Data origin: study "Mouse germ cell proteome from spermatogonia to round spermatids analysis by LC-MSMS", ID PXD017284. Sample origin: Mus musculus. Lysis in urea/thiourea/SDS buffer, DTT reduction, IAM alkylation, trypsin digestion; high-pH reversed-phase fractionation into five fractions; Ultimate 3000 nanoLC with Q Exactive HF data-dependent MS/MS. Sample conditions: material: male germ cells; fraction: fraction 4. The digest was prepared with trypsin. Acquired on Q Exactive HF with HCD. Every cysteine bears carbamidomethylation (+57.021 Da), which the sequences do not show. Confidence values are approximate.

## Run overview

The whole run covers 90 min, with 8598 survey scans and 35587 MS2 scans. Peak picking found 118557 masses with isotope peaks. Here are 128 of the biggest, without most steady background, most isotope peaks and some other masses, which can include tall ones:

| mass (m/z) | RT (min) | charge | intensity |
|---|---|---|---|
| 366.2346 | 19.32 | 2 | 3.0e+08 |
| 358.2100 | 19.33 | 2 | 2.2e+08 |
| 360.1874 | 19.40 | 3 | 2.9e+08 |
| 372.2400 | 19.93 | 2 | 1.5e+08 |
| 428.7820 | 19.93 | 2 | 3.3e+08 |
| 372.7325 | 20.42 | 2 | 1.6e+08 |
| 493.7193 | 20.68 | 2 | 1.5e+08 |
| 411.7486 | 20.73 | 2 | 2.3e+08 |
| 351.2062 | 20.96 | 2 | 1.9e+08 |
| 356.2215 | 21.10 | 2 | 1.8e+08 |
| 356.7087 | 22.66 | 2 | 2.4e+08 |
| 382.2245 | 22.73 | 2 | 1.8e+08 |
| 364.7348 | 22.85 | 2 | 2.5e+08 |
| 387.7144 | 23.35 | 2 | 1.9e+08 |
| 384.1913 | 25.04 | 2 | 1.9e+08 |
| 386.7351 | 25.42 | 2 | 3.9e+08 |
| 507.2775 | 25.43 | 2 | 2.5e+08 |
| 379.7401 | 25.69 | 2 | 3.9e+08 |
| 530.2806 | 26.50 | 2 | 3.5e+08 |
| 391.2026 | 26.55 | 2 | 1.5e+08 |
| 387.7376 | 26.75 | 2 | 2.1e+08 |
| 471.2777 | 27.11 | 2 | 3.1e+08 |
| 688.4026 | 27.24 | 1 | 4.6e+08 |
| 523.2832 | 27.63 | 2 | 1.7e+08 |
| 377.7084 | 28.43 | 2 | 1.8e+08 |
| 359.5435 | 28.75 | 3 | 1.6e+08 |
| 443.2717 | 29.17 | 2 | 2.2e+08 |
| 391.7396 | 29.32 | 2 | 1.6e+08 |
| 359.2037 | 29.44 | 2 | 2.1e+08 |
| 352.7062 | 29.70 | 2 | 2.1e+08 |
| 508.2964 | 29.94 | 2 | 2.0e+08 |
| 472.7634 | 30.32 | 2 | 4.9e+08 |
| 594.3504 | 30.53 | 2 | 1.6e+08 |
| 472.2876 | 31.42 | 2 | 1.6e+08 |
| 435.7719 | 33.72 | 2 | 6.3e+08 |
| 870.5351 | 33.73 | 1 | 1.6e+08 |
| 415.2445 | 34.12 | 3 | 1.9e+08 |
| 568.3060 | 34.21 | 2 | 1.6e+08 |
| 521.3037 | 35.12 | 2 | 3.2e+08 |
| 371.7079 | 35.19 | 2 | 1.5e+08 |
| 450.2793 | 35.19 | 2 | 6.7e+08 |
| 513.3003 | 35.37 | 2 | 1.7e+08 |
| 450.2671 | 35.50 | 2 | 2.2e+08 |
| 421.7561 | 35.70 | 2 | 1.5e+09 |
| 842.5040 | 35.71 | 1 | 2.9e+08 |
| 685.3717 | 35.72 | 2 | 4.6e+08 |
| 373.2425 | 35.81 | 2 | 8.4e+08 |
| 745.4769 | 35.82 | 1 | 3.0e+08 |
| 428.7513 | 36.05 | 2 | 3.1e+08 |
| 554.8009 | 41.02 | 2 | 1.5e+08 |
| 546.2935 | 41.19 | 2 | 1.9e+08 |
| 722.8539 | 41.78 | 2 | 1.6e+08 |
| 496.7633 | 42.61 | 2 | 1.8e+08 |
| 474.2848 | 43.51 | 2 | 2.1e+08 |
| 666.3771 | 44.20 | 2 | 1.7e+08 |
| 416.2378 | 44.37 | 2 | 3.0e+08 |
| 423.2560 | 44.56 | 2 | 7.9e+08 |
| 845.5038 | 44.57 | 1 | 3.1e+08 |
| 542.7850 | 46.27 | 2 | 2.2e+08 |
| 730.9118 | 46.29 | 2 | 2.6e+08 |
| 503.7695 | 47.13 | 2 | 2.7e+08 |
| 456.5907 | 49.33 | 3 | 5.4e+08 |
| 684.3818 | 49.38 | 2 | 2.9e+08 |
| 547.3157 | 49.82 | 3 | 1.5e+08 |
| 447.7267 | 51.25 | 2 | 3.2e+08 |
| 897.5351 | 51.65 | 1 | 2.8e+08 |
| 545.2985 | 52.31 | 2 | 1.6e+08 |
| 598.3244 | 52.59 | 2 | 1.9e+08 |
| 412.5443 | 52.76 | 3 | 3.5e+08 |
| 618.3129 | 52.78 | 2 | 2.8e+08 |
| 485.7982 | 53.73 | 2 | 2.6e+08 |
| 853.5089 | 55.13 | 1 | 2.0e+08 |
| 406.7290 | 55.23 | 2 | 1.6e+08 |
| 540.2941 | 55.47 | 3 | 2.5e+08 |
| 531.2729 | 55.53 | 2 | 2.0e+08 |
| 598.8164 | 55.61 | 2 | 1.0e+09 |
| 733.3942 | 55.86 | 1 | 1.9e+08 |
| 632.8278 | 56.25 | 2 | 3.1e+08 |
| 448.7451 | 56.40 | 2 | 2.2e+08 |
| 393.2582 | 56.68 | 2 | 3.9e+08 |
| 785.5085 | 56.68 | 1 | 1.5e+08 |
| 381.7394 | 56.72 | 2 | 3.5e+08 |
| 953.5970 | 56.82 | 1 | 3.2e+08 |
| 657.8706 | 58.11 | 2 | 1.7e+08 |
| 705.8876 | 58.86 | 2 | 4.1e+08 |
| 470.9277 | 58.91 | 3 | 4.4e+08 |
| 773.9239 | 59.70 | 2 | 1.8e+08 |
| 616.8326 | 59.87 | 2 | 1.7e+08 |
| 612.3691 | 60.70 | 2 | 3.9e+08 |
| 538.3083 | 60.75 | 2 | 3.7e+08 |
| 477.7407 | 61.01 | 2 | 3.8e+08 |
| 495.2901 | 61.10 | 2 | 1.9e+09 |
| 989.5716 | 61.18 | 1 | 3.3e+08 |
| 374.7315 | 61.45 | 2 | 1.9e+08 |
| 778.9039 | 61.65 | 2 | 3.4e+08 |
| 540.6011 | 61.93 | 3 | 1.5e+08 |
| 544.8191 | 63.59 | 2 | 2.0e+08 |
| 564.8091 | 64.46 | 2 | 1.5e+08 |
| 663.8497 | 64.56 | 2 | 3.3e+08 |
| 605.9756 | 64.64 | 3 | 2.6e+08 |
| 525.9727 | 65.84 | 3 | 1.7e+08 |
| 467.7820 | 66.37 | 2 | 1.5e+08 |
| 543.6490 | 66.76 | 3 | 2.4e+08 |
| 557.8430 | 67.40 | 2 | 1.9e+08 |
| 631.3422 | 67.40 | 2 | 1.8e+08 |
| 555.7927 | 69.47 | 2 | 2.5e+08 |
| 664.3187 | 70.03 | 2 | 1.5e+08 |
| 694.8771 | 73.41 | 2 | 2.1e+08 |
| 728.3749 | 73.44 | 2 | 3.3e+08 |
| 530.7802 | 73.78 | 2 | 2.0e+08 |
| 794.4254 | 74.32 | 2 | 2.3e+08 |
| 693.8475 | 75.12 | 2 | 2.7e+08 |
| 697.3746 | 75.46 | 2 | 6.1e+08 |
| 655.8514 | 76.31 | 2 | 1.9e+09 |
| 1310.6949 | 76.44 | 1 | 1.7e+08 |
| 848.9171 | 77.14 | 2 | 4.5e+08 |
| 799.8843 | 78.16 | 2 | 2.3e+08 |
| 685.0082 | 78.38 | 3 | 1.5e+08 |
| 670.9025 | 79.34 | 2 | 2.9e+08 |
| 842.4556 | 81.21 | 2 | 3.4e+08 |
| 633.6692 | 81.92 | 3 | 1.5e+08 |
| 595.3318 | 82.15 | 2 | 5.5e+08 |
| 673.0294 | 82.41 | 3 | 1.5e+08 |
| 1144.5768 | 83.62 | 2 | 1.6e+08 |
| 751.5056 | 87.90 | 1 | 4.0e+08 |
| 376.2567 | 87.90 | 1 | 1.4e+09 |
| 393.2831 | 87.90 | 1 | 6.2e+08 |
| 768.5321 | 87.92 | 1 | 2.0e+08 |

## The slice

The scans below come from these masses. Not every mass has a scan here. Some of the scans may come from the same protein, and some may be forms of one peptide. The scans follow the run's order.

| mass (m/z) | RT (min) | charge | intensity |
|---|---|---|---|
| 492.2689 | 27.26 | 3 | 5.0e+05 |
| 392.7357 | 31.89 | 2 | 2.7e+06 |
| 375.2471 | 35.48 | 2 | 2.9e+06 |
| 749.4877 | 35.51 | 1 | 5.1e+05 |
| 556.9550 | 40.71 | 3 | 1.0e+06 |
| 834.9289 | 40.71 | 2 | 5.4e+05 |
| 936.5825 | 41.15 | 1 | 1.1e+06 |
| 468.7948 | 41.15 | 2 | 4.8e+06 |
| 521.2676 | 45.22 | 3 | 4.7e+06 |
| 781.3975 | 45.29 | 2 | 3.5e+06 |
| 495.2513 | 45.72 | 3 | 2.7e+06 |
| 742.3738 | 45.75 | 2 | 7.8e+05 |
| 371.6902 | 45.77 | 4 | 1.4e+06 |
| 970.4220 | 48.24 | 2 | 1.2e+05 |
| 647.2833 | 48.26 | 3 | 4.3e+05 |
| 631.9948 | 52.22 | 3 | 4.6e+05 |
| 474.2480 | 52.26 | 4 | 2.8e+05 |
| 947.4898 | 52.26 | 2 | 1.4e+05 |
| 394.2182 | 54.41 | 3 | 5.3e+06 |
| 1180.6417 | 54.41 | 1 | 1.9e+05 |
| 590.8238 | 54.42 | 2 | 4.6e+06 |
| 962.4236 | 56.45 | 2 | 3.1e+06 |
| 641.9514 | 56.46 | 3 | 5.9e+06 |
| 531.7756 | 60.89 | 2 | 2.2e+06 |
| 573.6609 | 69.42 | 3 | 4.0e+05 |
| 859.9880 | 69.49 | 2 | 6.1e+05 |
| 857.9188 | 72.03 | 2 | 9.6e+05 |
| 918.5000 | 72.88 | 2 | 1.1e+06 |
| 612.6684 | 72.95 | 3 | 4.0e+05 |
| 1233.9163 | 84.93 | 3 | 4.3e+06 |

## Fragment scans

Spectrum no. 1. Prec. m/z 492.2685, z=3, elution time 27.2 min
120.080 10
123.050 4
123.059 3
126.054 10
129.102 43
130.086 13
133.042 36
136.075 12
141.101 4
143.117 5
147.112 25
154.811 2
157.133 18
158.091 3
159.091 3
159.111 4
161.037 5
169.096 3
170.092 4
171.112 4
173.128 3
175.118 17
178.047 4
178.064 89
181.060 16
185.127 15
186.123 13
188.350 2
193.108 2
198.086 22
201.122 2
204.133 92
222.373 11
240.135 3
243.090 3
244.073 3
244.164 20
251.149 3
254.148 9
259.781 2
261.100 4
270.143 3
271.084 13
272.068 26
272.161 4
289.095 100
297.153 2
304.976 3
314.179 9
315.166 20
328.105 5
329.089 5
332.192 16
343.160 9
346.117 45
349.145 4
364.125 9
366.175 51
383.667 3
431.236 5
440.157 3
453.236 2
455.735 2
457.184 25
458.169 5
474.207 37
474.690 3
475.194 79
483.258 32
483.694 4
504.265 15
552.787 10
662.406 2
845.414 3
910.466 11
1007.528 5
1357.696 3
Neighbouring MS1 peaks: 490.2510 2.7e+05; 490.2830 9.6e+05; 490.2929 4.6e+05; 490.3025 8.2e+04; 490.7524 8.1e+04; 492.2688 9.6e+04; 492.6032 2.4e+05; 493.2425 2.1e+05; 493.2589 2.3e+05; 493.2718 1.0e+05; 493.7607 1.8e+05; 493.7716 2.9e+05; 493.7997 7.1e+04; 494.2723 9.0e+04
Peak annotations:
147.112: y1 +K
910.466: y8
455.735: y8++
1007.528: y9 +P
504.265: y9++
552.787: y10++ +P
185.127: b2 +IA
272.161: b3 +S
129.102: y1-H2O
130.086: y1-NH3
254.148: b3-H2O
157.133: a2
244.164: a3
Leading candidate: IASVPPPLHNSSQK
Certainty: fair, 80%

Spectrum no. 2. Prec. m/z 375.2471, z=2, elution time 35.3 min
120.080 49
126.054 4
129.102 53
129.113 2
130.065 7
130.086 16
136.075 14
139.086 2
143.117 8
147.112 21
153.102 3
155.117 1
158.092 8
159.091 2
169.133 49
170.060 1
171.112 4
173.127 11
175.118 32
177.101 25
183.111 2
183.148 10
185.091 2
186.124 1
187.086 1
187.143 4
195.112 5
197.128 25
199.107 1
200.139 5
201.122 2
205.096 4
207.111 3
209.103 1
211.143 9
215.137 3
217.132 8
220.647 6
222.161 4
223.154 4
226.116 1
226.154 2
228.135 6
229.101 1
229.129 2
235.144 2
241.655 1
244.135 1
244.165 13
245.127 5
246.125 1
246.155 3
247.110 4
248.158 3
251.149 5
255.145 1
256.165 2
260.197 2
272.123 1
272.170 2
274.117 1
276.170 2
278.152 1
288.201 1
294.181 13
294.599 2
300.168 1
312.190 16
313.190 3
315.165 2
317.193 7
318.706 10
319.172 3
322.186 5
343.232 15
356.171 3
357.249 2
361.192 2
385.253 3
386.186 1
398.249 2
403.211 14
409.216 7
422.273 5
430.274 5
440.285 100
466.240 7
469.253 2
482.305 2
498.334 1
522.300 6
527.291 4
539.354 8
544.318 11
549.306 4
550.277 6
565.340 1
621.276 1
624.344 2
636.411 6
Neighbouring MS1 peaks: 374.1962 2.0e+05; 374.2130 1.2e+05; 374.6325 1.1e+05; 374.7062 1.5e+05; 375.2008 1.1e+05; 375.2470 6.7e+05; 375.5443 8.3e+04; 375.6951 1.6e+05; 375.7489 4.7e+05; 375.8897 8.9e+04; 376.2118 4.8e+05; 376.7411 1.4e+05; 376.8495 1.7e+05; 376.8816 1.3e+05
Peak annotations:
147.112: y1 +K
343.232: y3 +PV
440.285: y4 +P
220.647: y4++
539.354: y5 +V
636.411: y6 +P
318.706: y6++
211.143: b2 +LP
129.102: y1-H2O
130.086: y1-NH3
422.273: y4-H2O
183.148: a2
294.181: int(PVP)
Leading candidate: LPVPPVK
Certainty: good, 95%

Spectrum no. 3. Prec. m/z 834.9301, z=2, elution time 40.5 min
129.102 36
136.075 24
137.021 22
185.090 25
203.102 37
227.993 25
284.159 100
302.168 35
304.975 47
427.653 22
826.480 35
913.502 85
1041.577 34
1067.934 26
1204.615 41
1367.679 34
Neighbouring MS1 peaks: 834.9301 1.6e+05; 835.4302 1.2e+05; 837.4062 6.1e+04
Peak annotations:
826.480: y7
913.502: y8 +S
1041.577: y9 +Q
1204.615: y10 +Y
1367.679: y11 +Y
203.102: b2 +TT
302.168: b3 +V
185.090: b2-H2O
284.159: b3-H2O
136.075: imm Y
Leading candidate: TTVYYQSPLESKPR
Certainty: good, 90%

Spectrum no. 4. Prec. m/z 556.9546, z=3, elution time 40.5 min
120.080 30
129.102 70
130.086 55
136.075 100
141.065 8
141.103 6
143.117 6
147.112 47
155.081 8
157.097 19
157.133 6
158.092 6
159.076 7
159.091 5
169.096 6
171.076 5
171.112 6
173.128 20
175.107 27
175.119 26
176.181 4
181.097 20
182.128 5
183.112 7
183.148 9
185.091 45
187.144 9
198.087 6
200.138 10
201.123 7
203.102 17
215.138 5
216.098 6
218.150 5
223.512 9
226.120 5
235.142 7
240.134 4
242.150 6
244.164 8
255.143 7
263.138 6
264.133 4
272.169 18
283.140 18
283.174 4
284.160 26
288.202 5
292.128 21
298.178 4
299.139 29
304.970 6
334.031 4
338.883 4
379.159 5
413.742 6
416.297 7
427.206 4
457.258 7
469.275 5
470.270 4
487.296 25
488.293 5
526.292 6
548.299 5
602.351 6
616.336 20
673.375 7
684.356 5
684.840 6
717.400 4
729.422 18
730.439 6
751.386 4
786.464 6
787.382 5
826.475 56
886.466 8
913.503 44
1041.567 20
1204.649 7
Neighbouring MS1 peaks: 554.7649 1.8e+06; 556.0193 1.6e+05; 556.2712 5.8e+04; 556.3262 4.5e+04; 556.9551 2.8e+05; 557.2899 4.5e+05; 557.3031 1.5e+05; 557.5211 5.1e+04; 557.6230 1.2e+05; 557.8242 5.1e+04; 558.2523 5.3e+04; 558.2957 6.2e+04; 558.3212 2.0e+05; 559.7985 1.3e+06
The same neutral mass as scan 3, at another charge and at about the same time. Shared peaks include scan 3's b2, y7, y8 and y9.
Peak annotations:
175.119: y1 +R
272.169: y2 +P
487.296: y4 +SK
616.336: y5 +E
729.422: y6 +L
826.475: y7 +P
413.742: y7++
913.503: y8 +S
457.258: y8++
1041.567: y9 +Q
684.356: y11++ +YY
203.102: b2 +TT
158.092: y1-NH3
255.143: y2-NH3
470.270: y4-NH3
185.091: b2-H2O
284.160: b3-H2O
175.107: a2
173.128: int(TV-CO)
183.112: int(TV-H2O)
198.087: int(QS-H2O)
201.123: int(TV)
216.098: int(QS)
235.142: int(VY-CO)
263.138: int(VY)
264.133: int(YQ-CO)
292.128: int(YQ)
379.159: int(YQS)
136.075: imm Y
Leading candidate: TTVYYQSPLESKPR
Certainty: firm, 99%

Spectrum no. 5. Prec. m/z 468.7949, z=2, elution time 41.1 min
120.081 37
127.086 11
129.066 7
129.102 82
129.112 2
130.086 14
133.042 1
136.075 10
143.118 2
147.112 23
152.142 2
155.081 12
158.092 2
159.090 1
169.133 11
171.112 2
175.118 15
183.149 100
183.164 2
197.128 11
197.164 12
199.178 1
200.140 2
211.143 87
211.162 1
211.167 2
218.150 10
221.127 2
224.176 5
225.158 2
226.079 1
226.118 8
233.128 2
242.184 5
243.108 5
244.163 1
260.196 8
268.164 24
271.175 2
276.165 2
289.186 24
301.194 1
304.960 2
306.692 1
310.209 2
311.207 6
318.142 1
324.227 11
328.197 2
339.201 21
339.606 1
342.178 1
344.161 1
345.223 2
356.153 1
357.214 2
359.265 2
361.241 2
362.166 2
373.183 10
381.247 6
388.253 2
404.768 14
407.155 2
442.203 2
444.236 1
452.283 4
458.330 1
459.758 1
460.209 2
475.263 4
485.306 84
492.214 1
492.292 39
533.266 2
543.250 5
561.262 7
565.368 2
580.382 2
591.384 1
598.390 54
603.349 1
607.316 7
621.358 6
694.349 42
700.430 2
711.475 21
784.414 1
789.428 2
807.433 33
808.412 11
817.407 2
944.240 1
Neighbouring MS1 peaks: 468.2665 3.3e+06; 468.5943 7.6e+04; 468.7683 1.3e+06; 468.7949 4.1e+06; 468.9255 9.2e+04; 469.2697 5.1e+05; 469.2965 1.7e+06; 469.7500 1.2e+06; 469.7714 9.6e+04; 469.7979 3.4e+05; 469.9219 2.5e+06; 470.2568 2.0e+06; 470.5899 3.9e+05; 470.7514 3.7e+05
Peak annotations:
147.112: y1 +K
218.150: y2 +A
289.186: y3 +A
388.253: y4 +V
485.306: y5 +P
598.390: y6 +I
711.475: y7 +I
404.768: y8++ +P
129.066: b2 +GA
226.118: b3 +P
339.201: b4 +I
452.283: b5 +I
129.102: y1-H2O
130.086: y1-NH3
200.140: y2-H2O
271.175: y3-H2O
311.207: a4
268.164: int(PVA)
310.209: int(IPV)
324.227: int(PII)
381.247: int(IPVA)
591.384: int(PIIPVA)
Leading candidate: GAPIIPVAAK
Certainty: firm, 99%

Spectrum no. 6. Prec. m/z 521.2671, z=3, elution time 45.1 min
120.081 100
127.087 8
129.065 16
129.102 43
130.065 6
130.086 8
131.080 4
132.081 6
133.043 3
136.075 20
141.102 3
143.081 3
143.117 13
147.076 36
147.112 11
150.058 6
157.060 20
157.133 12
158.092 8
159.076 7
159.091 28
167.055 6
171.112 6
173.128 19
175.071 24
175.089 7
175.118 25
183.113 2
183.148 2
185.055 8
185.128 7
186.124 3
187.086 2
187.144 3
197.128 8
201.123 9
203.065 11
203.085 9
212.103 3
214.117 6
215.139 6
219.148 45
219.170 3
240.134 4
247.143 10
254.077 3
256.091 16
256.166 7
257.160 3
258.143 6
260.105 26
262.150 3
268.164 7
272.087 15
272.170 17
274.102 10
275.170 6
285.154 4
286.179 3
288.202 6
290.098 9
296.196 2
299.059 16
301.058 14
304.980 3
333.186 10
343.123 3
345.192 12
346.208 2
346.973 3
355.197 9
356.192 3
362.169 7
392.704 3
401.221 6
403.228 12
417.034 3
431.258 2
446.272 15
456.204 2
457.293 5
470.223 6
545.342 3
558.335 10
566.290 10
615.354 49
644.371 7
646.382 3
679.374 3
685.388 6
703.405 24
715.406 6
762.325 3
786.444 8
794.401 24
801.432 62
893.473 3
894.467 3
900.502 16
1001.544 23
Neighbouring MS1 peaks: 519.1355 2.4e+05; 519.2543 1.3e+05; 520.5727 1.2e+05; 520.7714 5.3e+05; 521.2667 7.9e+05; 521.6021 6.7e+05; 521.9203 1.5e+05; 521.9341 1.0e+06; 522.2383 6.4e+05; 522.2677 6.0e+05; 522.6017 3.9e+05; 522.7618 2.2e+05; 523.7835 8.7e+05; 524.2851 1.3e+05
Peak annotations:
175.118: y1 +R
272.170: y2 +P
558.335: y5 +TGK
615.354: y6 +G
801.432: y7 +W
401.221: y7++
900.502: y8 +V
1001.544: y9 +T
175.071: b2 +SS
290.098: b3 +D
158.092: y1-NH3
392.704: y7-NH3++
157.060: b2-H2O
272.087: b3-H2O
147.076: a2
256.091: int(DSA-H2O)
274.102: int(DSA)
159.091: imm W
Leading candidate: SSDSALTVWGTGKPR
Certainty: firm, 99%

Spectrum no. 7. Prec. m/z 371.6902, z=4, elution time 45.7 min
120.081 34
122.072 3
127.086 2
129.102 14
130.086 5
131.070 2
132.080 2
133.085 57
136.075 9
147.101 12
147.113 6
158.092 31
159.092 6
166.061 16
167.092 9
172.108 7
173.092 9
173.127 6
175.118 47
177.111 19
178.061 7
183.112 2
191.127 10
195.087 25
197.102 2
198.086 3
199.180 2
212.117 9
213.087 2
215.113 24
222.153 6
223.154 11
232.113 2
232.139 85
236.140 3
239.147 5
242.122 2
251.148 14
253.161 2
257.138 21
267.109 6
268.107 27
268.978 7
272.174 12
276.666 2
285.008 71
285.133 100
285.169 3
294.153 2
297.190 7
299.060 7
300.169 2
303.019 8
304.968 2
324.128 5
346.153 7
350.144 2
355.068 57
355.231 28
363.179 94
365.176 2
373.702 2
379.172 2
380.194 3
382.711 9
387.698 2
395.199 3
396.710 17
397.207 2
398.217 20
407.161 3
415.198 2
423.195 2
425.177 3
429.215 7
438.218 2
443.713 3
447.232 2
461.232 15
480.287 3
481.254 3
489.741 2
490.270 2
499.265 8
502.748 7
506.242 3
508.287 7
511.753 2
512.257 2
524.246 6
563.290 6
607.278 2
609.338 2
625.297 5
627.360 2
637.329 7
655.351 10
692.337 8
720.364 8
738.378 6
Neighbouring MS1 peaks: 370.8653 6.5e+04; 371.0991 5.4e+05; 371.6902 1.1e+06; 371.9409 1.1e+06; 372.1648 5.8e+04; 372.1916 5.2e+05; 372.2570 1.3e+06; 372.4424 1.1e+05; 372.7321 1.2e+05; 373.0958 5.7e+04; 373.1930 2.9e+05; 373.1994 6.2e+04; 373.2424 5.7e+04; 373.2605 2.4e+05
Peak annotations:
175.118: y1 +R
232.139: y2 +G
363.179: y3 +M
563.290: y5 +TV
692.337: y6 +E
415.198: y7++ +H
443.713: y8++ +G
285.133: b2 +FH
398.217: b3 +I
499.265: b4 +T
655.351: b6 +VG
396.710: b7++ +H
461.232: b8++ +E
511.753: b9++ +T
158.092: y1-NH3
215.113: y2-NH3
346.153: y3-NH3
481.254: b4-H2O
502.748: b9-H2O++
257.138: a2
627.360: a6
167.092: int(GH-CO)
195.087: int(GH)
223.154: int(HI-CO)
251.148: int(HI)
267.109: int(HE)
294.153: int(VGH)
324.128: int(GHE)
395.199: int(TVGH)
423.195: int(VGHE)
425.177: int(GHET)
120.081: imm F
512.257: b9++ M+1
Leading candidate: FHITVGHETVMGR
Certainty: firm, 99%

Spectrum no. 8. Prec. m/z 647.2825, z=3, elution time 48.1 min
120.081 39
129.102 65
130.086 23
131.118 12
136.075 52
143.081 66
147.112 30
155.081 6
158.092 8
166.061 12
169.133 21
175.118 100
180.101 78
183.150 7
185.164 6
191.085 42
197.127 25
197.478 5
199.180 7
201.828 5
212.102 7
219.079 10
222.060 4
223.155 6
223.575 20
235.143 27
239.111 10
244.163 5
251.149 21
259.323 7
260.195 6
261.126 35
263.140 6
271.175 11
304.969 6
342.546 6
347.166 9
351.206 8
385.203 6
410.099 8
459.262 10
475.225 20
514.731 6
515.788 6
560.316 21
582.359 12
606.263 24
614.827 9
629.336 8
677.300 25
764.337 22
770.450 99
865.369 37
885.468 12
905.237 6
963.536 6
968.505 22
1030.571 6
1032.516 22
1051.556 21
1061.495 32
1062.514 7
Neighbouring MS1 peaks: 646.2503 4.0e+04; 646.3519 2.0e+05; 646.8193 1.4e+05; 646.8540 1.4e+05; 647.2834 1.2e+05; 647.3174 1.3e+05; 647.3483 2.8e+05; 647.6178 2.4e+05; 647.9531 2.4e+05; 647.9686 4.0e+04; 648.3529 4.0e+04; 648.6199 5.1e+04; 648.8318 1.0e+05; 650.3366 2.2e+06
Peak annotations:
175.118: y1 +R
347.166: y3 +GD
475.225: y4 +Q
606.263: y5 +M
677.300: y6 +A
764.337: y7 +S
1061.495: y10 +PVT
219.079: b2 +SM
158.092: y1-NH3
191.085: a2
120.081: imm F
Leading candidate: SMQM(+15.99)FHTPVTSAMQGDR
Certainty: good, 95%

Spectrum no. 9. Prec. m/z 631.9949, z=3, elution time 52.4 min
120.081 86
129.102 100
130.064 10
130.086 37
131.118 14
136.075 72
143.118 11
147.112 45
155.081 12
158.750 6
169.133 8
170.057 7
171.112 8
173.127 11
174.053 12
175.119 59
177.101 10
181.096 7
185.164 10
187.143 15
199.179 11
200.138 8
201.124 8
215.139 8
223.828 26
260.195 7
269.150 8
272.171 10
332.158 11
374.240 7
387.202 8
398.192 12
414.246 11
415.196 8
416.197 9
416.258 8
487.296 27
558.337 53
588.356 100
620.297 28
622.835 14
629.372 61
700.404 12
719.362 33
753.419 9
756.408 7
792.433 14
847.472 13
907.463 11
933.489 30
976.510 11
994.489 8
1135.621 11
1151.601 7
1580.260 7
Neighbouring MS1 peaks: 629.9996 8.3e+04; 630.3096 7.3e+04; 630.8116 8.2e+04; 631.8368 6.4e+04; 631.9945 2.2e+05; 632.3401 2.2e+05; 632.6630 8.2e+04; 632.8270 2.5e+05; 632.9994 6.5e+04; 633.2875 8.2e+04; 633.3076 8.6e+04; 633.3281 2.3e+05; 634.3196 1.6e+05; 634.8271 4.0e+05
Peak annotations:
175.119: y1 +R
416.258: y3 +QL
487.296: y4 +A
558.337: y5 +A
629.372: y6 +A
792.433: y7 +Y
907.463: y8 +D
994.489: y9 +S
129.102: b2++ +KK
753.419: b7
143.118: int(LG-CO)
171.112: int(LG)
120.081: imm F
136.075: imm Y
Leading candidate: KKNPDLGFSDYAAAQLR
Certainty: firm, 99%

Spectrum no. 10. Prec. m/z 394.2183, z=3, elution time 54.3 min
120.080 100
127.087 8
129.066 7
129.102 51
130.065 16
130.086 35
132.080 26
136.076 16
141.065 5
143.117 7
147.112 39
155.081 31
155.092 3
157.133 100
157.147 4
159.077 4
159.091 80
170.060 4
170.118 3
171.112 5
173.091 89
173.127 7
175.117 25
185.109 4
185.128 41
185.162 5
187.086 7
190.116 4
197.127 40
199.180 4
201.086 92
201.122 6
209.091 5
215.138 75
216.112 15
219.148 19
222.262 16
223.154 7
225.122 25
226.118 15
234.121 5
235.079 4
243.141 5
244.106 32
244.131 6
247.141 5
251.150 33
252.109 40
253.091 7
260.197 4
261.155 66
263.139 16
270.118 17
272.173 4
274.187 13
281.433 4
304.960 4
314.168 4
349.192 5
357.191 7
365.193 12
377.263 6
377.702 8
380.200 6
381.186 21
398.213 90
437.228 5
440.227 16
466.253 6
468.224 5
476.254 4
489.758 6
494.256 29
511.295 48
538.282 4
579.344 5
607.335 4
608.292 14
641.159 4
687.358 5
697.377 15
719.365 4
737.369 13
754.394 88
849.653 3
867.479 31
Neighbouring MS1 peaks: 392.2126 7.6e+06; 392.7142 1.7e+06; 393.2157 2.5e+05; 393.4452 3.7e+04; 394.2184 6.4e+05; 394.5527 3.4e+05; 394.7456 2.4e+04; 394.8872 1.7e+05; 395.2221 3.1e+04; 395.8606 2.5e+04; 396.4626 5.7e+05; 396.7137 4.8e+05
Peak annotations:
147.112: y1 +K
261.155: y2 +N
398.213: y3 +H
511.295: y4 +L
697.377: y5 +W
349.192: y5++
754.394: y6 +G
377.702: y6++
867.479: y7 +L
185.128: b2 +LA
314.168: b3 +E
129.102: y1-H2O
130.086: y1-NH3
244.131: y2-NH3
380.200: y3-H2O
381.186: y3-NH3
737.369: y6-NH3
489.758: y8-H2O++
157.133: a2
357.191: int(LGW)
365.193: int(LHN)
437.228: int(WLH)
159.091: imm W
Leading candidate: LAELGWLHNK
Certainty: firm, 99%

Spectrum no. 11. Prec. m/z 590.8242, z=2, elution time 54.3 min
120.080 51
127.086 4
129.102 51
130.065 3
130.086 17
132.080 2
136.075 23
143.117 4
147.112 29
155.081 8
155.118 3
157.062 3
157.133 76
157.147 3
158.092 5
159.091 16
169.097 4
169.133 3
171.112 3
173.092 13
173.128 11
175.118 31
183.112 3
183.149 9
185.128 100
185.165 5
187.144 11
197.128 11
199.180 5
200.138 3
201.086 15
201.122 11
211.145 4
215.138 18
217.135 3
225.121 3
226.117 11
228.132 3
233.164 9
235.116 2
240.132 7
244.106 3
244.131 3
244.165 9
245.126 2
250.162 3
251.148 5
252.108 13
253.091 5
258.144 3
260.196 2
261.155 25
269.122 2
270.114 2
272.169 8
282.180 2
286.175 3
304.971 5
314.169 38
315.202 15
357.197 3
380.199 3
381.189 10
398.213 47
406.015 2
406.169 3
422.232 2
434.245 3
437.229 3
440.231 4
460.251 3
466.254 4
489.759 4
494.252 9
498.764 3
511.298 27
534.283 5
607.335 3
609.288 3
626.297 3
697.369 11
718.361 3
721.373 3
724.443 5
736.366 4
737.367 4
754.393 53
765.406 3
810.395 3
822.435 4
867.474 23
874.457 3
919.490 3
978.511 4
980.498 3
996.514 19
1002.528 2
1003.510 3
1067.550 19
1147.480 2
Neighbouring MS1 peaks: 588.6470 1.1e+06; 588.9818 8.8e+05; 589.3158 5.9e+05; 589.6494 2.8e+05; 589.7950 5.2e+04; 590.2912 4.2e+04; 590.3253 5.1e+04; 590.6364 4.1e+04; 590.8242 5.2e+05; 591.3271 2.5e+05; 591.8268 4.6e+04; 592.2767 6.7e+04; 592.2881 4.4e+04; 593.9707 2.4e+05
The same neutral mass as scan 10, in a different charge state and at about the same time. The peaks in common include scan 10's b3, y1, y2, y3, y4, y5, y6 and y7.
Peak annotations:
147.112: y1 +K
261.155: y2 +N
398.213: y3 +H
511.298: y4 +L
697.369: y5 +W
754.393: y6 +G
867.474: y7 +L
434.245: y7++
996.514: y8 +E
498.764: y8++
1067.550: y9 +A
534.283: y9++
185.128: b2 +LA
314.169: b3 +E
129.102: y1-H2O
130.086: y1-NH3
244.131: y2-NH3
380.199: y3-H2O
381.189: y3-NH3
737.367: y6-NH3
978.511: y8-H2O
489.759: y8-H2O++
157.133: a2
286.175: a3
143.117: int(LG-CO)
171.112: int(LG)
173.092: int(AE-CO)
201.086: int(AE)
244.106: int(GW)
251.148: int(LH)
252.108: int(HN)
437.229: int(WLH)
494.252: int(GWLH)
159.091: imm W
Leading candidate: LAELGWLHNK
Certainty: firm, 99%

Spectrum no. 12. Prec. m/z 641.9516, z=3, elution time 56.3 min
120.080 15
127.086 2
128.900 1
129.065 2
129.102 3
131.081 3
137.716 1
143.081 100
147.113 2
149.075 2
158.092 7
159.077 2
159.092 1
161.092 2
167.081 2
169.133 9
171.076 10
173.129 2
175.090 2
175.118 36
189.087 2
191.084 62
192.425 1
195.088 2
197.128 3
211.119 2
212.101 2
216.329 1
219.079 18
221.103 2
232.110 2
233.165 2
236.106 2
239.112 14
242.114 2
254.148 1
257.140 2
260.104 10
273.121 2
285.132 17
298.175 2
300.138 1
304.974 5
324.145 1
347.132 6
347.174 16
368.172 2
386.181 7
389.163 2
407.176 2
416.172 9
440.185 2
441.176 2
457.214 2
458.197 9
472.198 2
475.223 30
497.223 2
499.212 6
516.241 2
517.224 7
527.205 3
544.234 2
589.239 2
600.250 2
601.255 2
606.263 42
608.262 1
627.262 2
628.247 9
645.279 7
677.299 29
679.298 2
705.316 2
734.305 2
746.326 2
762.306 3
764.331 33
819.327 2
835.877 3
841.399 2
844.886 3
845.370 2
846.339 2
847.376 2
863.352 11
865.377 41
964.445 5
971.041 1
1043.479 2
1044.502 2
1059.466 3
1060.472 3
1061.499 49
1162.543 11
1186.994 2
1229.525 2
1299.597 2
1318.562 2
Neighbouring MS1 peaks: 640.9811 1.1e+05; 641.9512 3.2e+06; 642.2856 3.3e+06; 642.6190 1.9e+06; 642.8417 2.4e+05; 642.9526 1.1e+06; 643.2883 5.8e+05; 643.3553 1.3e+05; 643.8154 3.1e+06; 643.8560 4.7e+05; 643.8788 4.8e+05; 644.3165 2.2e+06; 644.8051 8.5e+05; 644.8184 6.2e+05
Compared with scan 8, the neutral mass is about 15.99 Da lighter. Shared peaks include that scan's b2, y1, y4, y5, y6, y7 and y10.
Peak annotations:
175.118: y1 +R
475.223: y4 +QGD
606.263: y5 +M
677.299: y6 +A
764.331: y7 +S
865.377: y8 +T
964.445: y9 +V
1061.499: y10 +P
1162.543: y11 +T
1299.597: y12 +H
219.079: b2 +SM
347.132: b3 +Q
762.306: b6 +MFH
863.352: b7 +T
1059.466: b9 +PV
158.092: y1-NH3
273.121: y2-NH3
457.214: y4-H2O
458.197: y4-NH3
589.239: y5-NH3
746.326: y7-H2O
847.376: y8-H2O
1043.479: y10-H2O
1229.525: b11-H2O
191.084: a2
734.305: a6
131.081: int(SA-CO)
159.077: int(SA)
161.092: int(TS-CO)
169.133: int(PV-CO)
171.076: int(TS-H2O)
189.087: int(TS)
197.128: int(PV)
211.119: int(HT-CO)
221.103: int(HT-H2O)
232.110: int(MQ-CO)
239.112: int(HT)
257.140: int(FH-CO)
260.104: int(MQ)
285.132: int(FH)
298.175: int(TPV)
368.172: int(FHT-H2O)
386.181: int(FHT)
407.176: int(QMF)
416.172: int(MFH)
544.234: int(QMFH)
120.080: imm F
1060.472: b9 M+1
Leading candidate: SMQMFHTPVTSAMQGDR
Certainty: firm, 99%

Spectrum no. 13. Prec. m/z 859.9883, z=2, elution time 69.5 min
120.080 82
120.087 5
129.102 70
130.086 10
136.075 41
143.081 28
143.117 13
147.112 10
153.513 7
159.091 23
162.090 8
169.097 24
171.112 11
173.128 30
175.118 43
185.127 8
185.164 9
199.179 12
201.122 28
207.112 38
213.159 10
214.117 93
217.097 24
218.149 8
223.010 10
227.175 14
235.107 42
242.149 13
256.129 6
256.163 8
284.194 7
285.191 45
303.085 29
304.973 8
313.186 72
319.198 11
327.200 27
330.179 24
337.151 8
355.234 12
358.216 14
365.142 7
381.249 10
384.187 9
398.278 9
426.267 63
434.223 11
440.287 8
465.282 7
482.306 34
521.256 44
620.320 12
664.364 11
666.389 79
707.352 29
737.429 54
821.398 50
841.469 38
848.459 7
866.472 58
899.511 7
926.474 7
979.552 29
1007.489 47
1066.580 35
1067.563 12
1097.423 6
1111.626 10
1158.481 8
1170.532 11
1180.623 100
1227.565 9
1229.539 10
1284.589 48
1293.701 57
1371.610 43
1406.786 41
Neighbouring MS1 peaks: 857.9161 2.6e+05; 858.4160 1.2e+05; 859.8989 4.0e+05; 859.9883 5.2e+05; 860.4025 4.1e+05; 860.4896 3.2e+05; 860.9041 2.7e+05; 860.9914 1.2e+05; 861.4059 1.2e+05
Peak annotations:
175.118: y1 +R
482.306: y4 +PPL
666.389: y6 +PS
737.429: y7 +A
866.472: y8 +E
979.552: y9 +I
1066.580: y10 +S
1180.623: y11 +N
1293.701: y12 +I
1406.786: y13 +L
143.081: b2 +AA
214.117: b3 +A
313.186: b4 +V
426.267: b5 +L
465.282: y4-NH3
848.459: y8-H2O
285.191: a4
242.149: int(AAV)
256.129: int(APS)
284.194: int(AVL)
355.234: int(AAVL)
440.287: int(VLIN)
Leading candidate: AAAVLINSIEAPSPPLR
Certainty: firm, 99%
Likely also present: FSLSGGYWNSVSDTAK/2 at m/z 859.90, with y1 147.112, y2 218.149, b2 235.107, y3 319.198, y4 434.223, y5 521.256, y6 620.320, y7 707.352, y8 821.398, y10 1170.532, y11 1227.565, y13 1371.610

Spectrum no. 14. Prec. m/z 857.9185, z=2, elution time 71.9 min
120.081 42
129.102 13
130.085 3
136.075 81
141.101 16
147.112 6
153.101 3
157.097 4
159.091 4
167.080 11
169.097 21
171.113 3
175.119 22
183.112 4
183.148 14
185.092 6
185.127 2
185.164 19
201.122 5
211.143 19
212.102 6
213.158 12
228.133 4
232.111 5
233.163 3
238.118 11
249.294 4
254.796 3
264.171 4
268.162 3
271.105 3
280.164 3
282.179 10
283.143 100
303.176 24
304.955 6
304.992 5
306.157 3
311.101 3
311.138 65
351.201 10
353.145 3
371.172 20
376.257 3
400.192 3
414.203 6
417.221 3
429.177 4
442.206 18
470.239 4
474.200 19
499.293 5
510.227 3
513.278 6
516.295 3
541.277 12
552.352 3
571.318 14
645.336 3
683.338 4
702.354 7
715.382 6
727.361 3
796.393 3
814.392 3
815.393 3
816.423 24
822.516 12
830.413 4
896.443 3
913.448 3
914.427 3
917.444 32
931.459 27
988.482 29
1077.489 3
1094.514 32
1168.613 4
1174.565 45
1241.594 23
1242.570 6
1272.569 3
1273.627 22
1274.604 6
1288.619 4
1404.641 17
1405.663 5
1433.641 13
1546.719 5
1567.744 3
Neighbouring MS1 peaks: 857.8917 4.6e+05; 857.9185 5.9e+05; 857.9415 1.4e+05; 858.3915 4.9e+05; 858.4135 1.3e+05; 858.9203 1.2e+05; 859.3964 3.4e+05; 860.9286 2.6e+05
Peak annotations:
175.119: y1 +R
306.157: y2 +M
645.336: y5 +PEI
702.354: y6 +G
830.413: y7 +Q
917.444: y8 +S
988.482: y9 +A
1174.565: y10 +W
1273.627: y11 +V
1433.641: y12 +C
1546.719: y13 +L
169.097: b2 +AP
282.179: b3 +L
442.206: b4 +C
541.277: b5 +V
727.361: b6 +W
264.171: b3-H2O
141.101: a2
513.278: a5
371.172: int(PLC)
470.239: int(PLCV)
159.091: imm W
Leading candidate: APLCVWASQGPEIMR
Certainty: firm, 99%

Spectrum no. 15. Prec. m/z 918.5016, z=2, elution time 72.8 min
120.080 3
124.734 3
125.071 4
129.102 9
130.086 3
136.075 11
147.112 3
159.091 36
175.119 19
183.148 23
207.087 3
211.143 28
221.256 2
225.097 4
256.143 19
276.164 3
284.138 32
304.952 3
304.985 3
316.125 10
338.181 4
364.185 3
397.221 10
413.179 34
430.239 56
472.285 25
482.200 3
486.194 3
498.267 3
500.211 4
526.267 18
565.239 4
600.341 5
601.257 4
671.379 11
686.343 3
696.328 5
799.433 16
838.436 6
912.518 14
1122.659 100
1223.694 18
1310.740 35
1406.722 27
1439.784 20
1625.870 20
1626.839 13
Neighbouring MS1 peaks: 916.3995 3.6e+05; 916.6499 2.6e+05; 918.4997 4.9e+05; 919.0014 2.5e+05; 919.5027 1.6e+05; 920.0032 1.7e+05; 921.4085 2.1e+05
Peak annotations:
175.119: y1 +R
276.164: y2 +T
472.285: y4 +PV
600.341: y5 +Q
671.379: y6 +A
799.433: y7 +Q
912.518: y8 +L
1122.659: y10 +PI
1223.694: y11 +T
1310.740: y12 +S
1439.784: y13 +E
1625.870: y14 +W
211.143: b2 +LP
397.221: b3 +W
526.267: b4 +E
696.328: b6-H2O
183.148: a2
498.267: a4
256.143: int(PW-CO)
284.138: int(PW)
316.125: int(WE)
413.179: int(PWE)
500.211: int(PWES)
601.257: int(PWEST)
159.091: imm W
Leading candidate: LPWESTPILQAQPVTR
Certainty: firm, 99%

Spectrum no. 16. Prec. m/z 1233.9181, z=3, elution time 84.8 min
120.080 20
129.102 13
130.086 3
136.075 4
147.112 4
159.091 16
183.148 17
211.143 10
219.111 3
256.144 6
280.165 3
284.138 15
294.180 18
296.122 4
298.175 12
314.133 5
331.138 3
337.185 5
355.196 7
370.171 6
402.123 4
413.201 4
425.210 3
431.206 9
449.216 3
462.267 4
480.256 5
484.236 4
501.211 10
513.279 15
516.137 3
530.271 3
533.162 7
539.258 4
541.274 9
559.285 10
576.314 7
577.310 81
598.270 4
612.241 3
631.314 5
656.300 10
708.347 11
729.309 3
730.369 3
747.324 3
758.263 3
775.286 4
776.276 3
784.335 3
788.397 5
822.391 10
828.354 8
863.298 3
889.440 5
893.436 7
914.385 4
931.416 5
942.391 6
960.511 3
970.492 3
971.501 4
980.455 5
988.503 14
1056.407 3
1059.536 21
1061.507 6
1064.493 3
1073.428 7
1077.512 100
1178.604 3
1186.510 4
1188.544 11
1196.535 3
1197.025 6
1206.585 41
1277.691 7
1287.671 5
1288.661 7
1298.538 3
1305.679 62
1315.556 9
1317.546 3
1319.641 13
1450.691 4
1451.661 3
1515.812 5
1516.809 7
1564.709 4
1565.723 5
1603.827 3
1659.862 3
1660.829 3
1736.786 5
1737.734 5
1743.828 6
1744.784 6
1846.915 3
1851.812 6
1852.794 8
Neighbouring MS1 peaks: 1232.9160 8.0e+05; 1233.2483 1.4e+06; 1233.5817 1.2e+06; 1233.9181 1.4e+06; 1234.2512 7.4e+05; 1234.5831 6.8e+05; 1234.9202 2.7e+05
Peak annotations: -
Leading candidate: no reliable match

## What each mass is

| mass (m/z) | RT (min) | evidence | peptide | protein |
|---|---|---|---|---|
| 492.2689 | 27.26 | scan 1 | IASVPPPLHNSSQK (uncertain) | Espl1, if the peptide is right |
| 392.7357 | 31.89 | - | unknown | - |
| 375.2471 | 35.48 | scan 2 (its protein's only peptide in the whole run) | LPVPPVK | Nifk (rests on one peptide) |
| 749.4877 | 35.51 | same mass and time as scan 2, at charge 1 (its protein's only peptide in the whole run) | LPVPPVK | Nifk (rests on one peptide) |
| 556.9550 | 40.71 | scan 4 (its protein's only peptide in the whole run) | TTVYYQSPLESKPR | Atad2 (rests on one peptide) |
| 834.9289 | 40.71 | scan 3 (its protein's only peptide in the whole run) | TTVYYQSPLESKPR | Atad2 (rests on one peptide) |
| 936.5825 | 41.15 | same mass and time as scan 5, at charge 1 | GAPIIPVAAK | Eefsec |
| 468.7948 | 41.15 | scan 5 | GAPIIPVAAK | Eefsec |
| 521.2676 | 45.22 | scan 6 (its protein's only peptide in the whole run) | SSDSALTVWGTGKPR | Gfus (rests on one peptide) |
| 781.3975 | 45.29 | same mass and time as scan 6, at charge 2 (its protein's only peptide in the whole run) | SSDSALTVWGTGKPR | Gfus (rests on one peptide) |
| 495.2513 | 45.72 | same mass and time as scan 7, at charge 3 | FHITVGHETVMGR | Eefsec |
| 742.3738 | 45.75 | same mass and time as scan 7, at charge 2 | FHITVGHETVMGR | Eefsec |
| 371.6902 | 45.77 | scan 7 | FHITVGHETVMGR | Eefsec |
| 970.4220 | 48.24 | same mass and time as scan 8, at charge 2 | SMQM(+15.99)FHTPVTSAMQGDR | Eefsec |
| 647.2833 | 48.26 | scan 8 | SMQM(+15.99)FHTPVTSAMQGDR | Eefsec |
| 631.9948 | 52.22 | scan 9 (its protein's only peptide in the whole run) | KKNPDLGFSDYAAAQLR | Syf2 (rests on one peptide) |
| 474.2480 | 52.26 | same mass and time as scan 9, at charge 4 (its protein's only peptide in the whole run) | KKNPDLGFSDYAAAQLR | Syf2 (rests on one peptide) |
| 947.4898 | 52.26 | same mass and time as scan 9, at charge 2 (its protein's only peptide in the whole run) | KKNPDLGFSDYAAAQLR | Syf2 (rests on one peptide) |
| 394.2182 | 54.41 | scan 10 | LAELGWLHNK | Tubgcp3 |
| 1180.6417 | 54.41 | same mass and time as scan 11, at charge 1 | LAELGWLHNK | Tubgcp3 |
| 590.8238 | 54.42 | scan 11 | LAELGWLHNK | Tubgcp3 |
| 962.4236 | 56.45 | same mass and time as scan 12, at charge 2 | SMQMFHTPVTSAMQGDR | Eefsec |
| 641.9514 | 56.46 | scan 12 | SMQMFHTPVTSAMQGDR | Eefsec |
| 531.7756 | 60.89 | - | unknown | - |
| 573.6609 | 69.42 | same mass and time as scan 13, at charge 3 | AAAVLINSIEAPSPPLR | Espl1 |
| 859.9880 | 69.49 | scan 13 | AAAVLINSIEAPSPPLR | Espl1 |
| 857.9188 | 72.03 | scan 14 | APLCVWASQGPEIMR | Espl1 |
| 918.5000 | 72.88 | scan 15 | LPWESTPILQAQPVTR | Espl1 |
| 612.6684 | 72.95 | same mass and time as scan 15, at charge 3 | LPWESTPILQAQPVTR | Espl1 |
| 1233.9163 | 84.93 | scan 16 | unknown | - |

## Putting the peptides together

- Scans 5, 7, 8 and 12: 3 peptides of Selenocysteine-specific elongation factor (Eefsec, Q9JHW4). These scans cover residues 164-173, 255-271 and 321-333 of its 583 residues.
- Scans 13, 14 and 15: 3 peptides of Separin (Espl1, P60330). These scans cover residues 318-334, 1468-1482 and 1898-1913 of its 2118 residues. Scan 1 may belong here too.